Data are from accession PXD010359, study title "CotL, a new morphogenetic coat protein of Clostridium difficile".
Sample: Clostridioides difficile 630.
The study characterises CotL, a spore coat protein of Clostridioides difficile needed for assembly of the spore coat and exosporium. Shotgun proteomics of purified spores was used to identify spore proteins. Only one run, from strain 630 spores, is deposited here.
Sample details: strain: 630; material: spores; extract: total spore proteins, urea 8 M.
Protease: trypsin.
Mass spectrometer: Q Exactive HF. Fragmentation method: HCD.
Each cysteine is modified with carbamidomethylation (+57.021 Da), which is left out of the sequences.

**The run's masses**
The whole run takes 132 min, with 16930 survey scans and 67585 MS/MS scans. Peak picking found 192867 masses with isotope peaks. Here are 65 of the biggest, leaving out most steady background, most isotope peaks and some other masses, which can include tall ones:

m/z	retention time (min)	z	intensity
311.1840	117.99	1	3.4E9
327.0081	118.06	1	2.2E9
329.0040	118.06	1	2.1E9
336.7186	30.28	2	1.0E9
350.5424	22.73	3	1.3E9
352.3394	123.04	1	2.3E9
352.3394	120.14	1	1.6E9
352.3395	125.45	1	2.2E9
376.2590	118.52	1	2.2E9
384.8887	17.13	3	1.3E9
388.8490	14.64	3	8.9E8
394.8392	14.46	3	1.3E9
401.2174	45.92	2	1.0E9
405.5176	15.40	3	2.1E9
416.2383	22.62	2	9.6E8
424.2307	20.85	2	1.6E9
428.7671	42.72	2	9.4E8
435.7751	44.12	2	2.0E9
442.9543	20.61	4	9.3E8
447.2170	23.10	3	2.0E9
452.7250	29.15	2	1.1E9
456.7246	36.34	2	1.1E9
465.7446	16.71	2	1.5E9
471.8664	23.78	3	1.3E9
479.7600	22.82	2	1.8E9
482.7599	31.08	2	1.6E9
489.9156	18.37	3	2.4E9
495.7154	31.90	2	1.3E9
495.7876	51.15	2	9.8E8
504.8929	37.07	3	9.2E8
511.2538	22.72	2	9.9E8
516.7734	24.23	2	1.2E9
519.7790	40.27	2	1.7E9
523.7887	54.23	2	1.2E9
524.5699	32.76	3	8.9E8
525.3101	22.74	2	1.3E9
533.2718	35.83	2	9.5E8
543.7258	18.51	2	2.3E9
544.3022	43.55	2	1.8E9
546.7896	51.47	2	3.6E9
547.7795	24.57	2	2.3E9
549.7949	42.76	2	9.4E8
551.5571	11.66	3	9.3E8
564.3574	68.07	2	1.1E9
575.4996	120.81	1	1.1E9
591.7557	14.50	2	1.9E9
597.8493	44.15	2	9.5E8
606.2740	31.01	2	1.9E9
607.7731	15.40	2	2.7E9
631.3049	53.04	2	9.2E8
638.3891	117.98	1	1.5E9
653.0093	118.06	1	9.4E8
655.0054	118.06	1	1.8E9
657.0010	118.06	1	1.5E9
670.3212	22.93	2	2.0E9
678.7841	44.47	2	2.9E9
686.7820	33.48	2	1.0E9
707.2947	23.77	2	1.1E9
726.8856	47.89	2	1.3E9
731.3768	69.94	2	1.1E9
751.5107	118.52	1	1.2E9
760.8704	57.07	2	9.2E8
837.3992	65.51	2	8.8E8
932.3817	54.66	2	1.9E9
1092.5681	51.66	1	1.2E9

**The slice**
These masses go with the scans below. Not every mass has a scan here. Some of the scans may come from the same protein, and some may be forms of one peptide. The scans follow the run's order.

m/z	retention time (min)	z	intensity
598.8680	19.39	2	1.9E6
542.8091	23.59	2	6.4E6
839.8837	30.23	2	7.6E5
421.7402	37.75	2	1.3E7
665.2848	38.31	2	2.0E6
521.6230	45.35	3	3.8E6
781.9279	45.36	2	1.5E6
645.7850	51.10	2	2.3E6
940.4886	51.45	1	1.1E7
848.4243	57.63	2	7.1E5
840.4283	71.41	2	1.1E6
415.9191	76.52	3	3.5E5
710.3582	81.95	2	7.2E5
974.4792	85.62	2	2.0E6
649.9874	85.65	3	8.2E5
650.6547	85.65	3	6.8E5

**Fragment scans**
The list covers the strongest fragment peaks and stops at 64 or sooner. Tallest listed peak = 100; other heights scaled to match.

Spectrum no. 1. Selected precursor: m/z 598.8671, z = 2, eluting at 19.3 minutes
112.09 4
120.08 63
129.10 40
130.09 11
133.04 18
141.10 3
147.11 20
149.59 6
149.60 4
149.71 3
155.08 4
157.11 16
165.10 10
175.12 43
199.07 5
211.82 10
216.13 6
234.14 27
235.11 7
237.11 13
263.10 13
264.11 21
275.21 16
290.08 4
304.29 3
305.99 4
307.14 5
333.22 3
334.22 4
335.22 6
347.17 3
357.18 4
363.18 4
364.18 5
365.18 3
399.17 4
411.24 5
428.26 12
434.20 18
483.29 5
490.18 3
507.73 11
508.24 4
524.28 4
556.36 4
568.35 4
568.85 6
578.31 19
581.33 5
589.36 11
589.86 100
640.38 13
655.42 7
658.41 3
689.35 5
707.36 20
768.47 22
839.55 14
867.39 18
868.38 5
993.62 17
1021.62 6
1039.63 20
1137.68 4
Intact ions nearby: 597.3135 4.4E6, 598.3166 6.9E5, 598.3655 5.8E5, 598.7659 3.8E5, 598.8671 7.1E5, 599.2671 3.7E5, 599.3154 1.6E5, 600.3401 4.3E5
Peptide: unassigned

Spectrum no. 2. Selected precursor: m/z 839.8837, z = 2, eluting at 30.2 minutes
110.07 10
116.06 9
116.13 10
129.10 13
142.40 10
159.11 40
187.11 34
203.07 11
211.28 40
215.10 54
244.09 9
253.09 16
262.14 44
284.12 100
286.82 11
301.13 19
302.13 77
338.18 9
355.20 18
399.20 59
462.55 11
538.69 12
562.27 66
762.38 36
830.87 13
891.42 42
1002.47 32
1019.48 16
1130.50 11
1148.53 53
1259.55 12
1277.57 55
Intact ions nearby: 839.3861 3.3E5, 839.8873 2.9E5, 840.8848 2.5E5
Peptide: VDSVEEQESIYHDK via the M+1 peak, 0.99
Matched peaks: {"imm H": 110.07, "y1-18": 129.10, "a2": 187.11, "int DS": 203.07, "b2": 215.10, "int HD": 253.09, "y2": 262.14, "b3-18": 284.12, "int YH": 301.13, "b3": 302.13, "y3": 399.20, "y4": 562.27, "y6": 762.38, "precursor-17^2": 830.87, "y7": 891.42, "y8": 1019.48, "y9-18": 1130.50, "y9": 1148.53, "y10-18": 1259.55, "y10": 1277.57}

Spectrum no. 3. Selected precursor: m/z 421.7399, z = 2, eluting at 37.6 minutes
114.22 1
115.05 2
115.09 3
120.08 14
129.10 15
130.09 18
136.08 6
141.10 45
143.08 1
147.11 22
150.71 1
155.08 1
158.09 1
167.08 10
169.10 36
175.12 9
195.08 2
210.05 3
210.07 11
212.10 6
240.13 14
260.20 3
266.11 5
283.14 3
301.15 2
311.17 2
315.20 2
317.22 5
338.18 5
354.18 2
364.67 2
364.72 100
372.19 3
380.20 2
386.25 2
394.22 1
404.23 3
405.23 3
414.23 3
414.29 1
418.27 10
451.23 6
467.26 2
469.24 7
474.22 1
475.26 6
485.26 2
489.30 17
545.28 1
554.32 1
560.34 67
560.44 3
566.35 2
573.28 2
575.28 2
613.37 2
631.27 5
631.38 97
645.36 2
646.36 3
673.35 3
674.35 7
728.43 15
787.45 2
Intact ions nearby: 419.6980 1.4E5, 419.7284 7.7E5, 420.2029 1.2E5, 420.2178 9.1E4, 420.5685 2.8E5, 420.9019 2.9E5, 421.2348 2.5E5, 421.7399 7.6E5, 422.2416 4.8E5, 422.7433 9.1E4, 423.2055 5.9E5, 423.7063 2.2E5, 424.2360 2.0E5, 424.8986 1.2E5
Peptide: none found

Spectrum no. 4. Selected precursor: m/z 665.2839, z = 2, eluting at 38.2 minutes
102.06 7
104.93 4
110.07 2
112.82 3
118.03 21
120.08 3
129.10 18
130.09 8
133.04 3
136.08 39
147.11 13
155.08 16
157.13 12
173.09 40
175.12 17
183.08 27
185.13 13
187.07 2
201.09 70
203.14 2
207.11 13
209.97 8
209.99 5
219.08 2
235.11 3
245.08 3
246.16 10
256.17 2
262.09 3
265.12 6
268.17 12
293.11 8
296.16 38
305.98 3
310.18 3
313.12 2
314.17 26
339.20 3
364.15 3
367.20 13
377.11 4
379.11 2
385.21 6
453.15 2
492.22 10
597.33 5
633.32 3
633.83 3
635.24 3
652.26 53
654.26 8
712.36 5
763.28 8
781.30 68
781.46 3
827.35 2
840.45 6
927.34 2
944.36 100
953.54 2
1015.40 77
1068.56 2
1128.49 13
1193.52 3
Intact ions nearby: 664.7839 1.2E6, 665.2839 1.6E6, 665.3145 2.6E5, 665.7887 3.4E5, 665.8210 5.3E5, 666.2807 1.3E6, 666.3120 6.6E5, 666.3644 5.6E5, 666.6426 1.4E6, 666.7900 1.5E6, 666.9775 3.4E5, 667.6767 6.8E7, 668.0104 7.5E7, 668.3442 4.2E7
Peptide: no reliable match

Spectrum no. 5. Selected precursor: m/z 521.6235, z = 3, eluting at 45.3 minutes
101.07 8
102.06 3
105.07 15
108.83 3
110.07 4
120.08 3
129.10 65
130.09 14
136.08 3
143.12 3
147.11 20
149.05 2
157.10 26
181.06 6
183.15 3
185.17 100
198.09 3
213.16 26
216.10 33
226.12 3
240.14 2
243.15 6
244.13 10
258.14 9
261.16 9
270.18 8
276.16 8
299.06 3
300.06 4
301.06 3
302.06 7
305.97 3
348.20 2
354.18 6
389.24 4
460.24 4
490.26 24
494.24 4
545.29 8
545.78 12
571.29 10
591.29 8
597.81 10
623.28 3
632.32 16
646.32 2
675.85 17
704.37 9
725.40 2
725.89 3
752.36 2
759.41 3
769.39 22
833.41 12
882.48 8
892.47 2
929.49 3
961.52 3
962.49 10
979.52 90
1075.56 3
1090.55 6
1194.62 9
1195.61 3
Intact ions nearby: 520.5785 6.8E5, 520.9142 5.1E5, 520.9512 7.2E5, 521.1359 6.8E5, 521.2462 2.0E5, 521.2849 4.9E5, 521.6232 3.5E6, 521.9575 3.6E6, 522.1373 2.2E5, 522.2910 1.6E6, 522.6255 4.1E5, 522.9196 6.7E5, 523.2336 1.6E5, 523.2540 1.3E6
Peptide: IVGVSQPLHNELEK, 0.99
Matched peaks: {"imm Q": 101.07, "imm E": 102.06, "imm H": 110.07, "y1-18": 129.10, "y1-17": 130.09, "y1": 147.11, "int VG": 157.10, "a2": 185.17, "int SQ-18": 198.09, "b2": 213.16, "int SQ": 216.10, "int QP": 226.12, "int GVS": 244.13, "y2-18": 258.14, "b3": 270.18, "y2": 276.16, "int PLH": 348.20, "y3": 389.24, "y8^2": 490.26, "int LHNE": 494.24, "y9-18^2": 545.29, "y9-17^2": 545.78, "int PLHNE": 591.29, "y10^2": 597.81, "y5": 632.32, "y12^2": 675.85, "int PLHNEL": 704.37, "y6-17": 752.36, "y6": 769.39, "y7": 882.48, "y8-18": 961.52, "y8-17": 962.49, "y8": 979.52, "y9-17": 1090.55, "y10": 1194.62}

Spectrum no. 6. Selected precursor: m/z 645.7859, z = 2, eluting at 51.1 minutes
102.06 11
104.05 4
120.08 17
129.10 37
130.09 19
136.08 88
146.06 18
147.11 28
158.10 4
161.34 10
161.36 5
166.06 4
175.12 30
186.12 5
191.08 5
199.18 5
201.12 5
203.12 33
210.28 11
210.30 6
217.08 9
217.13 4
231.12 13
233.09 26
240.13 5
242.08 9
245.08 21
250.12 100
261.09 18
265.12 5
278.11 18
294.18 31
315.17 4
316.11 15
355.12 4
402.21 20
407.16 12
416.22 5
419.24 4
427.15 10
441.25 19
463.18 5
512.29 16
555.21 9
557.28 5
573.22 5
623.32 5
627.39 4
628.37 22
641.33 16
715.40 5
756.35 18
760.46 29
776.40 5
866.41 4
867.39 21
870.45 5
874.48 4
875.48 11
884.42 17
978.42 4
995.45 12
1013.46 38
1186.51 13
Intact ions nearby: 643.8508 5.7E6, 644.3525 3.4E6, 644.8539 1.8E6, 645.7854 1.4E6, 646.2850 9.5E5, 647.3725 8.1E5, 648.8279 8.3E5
Peptide: NYEQDEAFFK, 0.99
Matched peaks: {"imm E": 102.06, "imm F": 120.08, "y1-18": 129.10, "y1-17": 130.09, "imm Y": 136.08, "y1": 147.11, "int DE-28": 217.08, "int DE": 245.08, "a2": 250.12, "b2-17": 261.09, "b2": 278.11, "y2": 294.18, "int DEA": 316.11, "b3": 407.16, "y3": 441.25, "int DEAF": 463.18, "y4": 512.29, "y5-18": 623.32, "y5": 641.33, "y6": 756.35, "y7-18": 866.41, "y7-17": 867.39, "y7": 884.42, "y8-18": 995.45, "y8": 1013.46}

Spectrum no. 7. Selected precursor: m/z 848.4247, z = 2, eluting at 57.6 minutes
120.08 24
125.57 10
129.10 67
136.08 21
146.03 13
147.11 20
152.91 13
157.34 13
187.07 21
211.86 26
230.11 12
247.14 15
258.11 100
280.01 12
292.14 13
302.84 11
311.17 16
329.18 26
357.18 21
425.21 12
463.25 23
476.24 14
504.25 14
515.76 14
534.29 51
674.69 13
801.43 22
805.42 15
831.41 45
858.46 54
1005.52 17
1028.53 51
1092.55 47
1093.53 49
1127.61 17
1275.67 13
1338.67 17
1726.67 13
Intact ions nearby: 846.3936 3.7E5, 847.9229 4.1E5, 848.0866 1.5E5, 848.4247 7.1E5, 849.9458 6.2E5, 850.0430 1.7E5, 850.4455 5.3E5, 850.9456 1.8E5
Peptide: ADAVFVSM(+15.99)GPGIAGTGTK via the M+1 peak, 0.99
Matched peaks: {"imm F": 120.08, "y1-18": 129.10, "y1": 147.11, "b2": 187.07, "a3": 230.11, "int VF": 247.14, "b3": 258.11, "a4": 329.18, "b4": 357.18, "y5": 463.25, "b5": 504.25, "y6": 534.29, "y9": 801.43, "y10": 858.46, "y11": 1005.52, "y12-64": 1028.53, "y12": 1092.55, "y13-64": 1127.61, "y14": 1338.67}

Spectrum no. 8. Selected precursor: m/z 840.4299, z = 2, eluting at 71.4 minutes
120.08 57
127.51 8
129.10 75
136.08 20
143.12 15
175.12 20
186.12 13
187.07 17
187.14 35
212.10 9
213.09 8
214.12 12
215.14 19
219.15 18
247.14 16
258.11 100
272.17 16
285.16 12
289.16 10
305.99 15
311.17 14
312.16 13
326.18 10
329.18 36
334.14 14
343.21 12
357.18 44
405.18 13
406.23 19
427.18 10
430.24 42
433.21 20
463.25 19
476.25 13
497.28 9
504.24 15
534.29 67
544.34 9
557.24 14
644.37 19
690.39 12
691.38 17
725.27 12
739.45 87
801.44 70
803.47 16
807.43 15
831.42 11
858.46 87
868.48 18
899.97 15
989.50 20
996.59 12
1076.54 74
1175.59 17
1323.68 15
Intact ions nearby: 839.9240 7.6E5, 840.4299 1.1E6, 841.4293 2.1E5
Peptide: ADAVFVSMGPGIAGTGTK via the M+1 peak, 0.99
Matched peaks: {"imm F": 120.08, "y1-18": 129.10, "b2": 187.07, "int GPG": 212.10, "int VF-28": 219.15, "int VF": 247.14, "b3": 258.11, "a4": 329.18, "b4": 357.18, "y4": 406.23, "int DAVF": 433.21, "y5": 463.25, "a5": 476.25, "b5": 504.24, "y6": 534.29, "y9": 801.44, "precursor-17^2": 831.42, "y10": 858.46, "y11": 989.50, "y12": 1076.54, "y13": 1175.59}

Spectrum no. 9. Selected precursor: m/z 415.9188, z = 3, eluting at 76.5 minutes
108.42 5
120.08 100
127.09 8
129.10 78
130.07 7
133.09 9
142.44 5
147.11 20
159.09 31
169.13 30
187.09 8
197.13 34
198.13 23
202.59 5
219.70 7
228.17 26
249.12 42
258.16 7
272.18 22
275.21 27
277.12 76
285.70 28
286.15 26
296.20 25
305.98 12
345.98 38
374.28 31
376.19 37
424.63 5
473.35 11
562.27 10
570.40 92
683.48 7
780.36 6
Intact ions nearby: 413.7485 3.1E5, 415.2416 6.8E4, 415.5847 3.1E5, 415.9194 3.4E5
Peptide: FEVWIPVVKK via the M+1 peak, 0.99
Matched peaks: {"imm F": 120.08, "y1-18": 129.10, "y1": 147.11, "imm W": 159.09, "int PV-28": 169.13, "int PV": 197.13, "int VK": 228.17, "a2": 249.12, "int VW-28": 258.16, "y2": 275.21, "b2": 277.12, "y5^2": 285.70, "int VW": 286.15, "int PVV": 296.20, "y3": 374.28, "b3": 376.19, "y4": 473.35, "b4": 562.27, "y5": 570.40, "y6": 683.48}

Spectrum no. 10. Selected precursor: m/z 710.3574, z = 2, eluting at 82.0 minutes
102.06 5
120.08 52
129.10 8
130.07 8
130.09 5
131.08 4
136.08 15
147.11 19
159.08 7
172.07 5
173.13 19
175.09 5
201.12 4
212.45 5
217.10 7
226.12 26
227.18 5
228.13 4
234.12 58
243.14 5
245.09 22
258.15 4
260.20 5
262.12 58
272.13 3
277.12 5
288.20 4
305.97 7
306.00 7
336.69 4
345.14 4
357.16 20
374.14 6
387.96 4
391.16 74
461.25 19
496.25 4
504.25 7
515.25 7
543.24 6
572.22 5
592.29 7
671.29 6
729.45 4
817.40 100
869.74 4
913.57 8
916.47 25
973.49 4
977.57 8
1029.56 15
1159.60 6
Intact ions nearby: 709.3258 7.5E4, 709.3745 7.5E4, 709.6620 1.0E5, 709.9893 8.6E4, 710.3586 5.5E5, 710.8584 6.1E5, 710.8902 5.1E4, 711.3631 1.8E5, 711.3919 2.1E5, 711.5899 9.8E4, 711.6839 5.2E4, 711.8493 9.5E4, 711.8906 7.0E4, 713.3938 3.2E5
Peptide: NFEIVPQMWQK, 0.99
Matched peaks: {"imm E": 102.06, "imm F": 120.08, "y1-18": 129.10, "y1-17": 130.09, "y1": 147.11, "int PQ": 226.12, "a2": 234.12, "b2-17": 245.09, "y2-17": 258.15, "b2": 262.12, "int FE": 277.12, "int PQM": 357.16, "b3-17": 374.14, "b3": 391.16, "y3": 461.25, "b4": 504.25, "int PQMW": 543.24, "y4": 592.29, "y6": 817.40, "y7": 916.47, "y8": 1029.56}

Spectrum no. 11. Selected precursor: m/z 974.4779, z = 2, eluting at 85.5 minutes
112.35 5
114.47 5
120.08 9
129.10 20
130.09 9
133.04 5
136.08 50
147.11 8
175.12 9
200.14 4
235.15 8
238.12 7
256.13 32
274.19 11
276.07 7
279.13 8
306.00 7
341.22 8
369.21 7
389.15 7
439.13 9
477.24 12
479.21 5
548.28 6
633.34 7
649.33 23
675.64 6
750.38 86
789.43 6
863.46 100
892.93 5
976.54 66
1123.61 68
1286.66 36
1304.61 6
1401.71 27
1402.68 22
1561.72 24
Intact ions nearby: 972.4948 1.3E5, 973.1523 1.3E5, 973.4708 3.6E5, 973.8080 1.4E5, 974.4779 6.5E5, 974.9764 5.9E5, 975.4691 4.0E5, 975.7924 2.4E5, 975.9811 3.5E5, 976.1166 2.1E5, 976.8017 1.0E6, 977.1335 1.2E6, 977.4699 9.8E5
Peptide: VSSLCDYFIITTASSQR, 0.99
Matched peaks: {"imm F": 120.08, "imm C(cam)": 133.04, "imm Y": 136.08, "y1": 175.12, "b3-18": 256.13, "int CD": 276.07, "b4-18": 369.21, "int LCD": 389.15, "int CDY": 439.13, "y4": 477.24, "y5": 548.28, "y6": 649.33, "y7": 750.38, "y8": 863.46, "y9": 976.54, "y10": 1123.61, "y12": 1401.71, "y13": 1561.72}

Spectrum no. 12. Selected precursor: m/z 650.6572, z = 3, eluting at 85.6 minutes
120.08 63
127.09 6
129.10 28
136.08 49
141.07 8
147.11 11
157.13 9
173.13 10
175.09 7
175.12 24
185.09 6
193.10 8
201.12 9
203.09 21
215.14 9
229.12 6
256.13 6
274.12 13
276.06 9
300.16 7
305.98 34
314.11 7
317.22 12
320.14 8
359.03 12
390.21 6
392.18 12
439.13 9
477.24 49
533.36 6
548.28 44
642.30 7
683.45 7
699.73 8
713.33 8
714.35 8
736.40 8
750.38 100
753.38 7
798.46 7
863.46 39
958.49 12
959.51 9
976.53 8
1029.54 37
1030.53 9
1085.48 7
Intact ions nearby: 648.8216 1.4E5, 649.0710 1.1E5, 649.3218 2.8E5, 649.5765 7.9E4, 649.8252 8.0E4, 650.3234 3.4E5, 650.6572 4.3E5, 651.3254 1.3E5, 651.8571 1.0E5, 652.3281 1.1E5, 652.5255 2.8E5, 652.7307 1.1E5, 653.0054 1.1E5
Peptide: VSSLCDYFIITTASSQR via the M+2 peak, 0.90
Matched peaks: {"imm F": 120.08, "imm Y": 136.08, "int SL-28": 173.13, "y1": 175.12, "int SL": 201.12, "int IT": 215.14, "b3-18": 256.13, "int LC": 274.12, "int CD": 276.06, "y3": 390.21, "int CDY": 439.13, "y4": 477.24, "y5": 548.28, "y7": 750.38, "y8": 863.46, "y9-17": 959.51}

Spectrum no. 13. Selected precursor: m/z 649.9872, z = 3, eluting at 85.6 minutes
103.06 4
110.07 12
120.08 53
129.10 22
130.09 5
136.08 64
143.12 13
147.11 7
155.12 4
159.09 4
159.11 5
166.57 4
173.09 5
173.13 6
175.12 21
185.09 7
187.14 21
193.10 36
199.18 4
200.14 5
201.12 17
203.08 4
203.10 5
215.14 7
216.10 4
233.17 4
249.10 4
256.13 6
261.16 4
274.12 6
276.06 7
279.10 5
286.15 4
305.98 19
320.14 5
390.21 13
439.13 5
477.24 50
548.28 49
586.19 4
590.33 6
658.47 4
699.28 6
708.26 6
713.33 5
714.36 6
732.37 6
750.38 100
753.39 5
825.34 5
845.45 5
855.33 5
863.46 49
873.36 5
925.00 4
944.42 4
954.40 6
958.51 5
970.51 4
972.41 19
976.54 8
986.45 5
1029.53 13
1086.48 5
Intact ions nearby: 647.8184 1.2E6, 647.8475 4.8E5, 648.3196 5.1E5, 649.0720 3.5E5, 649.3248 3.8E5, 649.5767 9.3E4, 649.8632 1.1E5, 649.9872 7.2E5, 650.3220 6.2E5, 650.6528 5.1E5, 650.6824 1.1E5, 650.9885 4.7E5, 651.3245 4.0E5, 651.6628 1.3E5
Same neutral mass as scan 11, in a different charge state and at about the same time. Shared peaks include that scan's y1, y4, y5, y7, y8 and y9.
Peptide: VSSLCDYFIITTASSQR, 0.99
Matched peaks: {"imm F": 120.08, "imm Y": 136.08, "a2": 159.11, "int TA": 173.09, "int SL-28": 173.13, "y1": 175.12, "int TT-18": 185.09, "int IT-28": 187.14, "int SL": 201.12, "int TT": 203.10, "int IT": 215.14, "int SQ": 216.10, "int FI-28": 233.17, "b3-18": 256.13, "int FI": 261.16, "int LC": 274.12, "int CD": 276.06, "int DY": 279.10, "y3": 390.21, "int CDY": 439.13, "y4": 477.24, "y5": 548.28, "int CDYF": 586.19, "y7-18": 732.37, "y7": 750.38, "b7": 825.34, "y8-18": 845.45, "y8": 863.46, "a8": 944.42, "b8-18": 954.40, "b8": 972.41, "y9": 976.54}

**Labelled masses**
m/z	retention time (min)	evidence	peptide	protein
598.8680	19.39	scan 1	no label	-
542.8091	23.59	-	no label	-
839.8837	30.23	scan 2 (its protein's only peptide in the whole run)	VDSVEEQESIYHDK via the M+1 peak	DUF3866 family protein (Q18B83) (rests on one peptide)
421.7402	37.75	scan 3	no label	-
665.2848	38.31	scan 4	no label	-
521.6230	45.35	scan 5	IVGVSQPLHNELEK	Transcriptional regulator, AraC family (Q187J4)
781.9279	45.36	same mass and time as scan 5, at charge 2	IVGVSQPLHNELEK	Transcriptional regulator, AraC family (Q187J4)
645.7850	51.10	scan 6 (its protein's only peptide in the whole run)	NYEQDEAFFK	DUF3866 family protein (Q18B83) (rests on one peptide)
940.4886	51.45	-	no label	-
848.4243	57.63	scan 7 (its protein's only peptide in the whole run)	ADAVFVSM(+15.99)GPGIAGTGTK via the M+1 peak	DUF3866 family protein (Q18B83) (rests on one peptide)
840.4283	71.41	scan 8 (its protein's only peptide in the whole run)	ADAVFVSMGPGIAGTGTK via the M+1 peak	DUF3866 family protein (Q18B83) (rests on one peptide)
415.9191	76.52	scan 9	FEVWIPVVKK via the M+1 peak	Transcriptional regulator, AraC family (Q187J4)
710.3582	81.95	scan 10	NFEIVPQMWQK	Transcriptional regulator, AraC family (Q187J4)
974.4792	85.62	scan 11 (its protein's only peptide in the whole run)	VSSLCDYFIITTASSQR	rsfS (rests on one peptide)
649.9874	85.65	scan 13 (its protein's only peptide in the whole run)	VSSLCDYFIITTASSQR	rsfS (rests on one peptide)
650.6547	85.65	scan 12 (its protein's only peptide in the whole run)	VSSLCDYFIITTASSQR via the M+2 peak	rsfS (rests on one peptide)

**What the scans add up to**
- Scans 2, 6, 7 and 8: 3 peptides of DUF3866 family protein (CD630_12190, Q18B83). These scans cover residues 97-110, 206-223 and 334-343 of its 355 residues.
- Scans 5, 9 and 10: 3 peptides of Transcriptional regulator, AraC family (CD630_18830, Q187J4). These scans cover residues 141-165 and 275-284 of its 284 residues.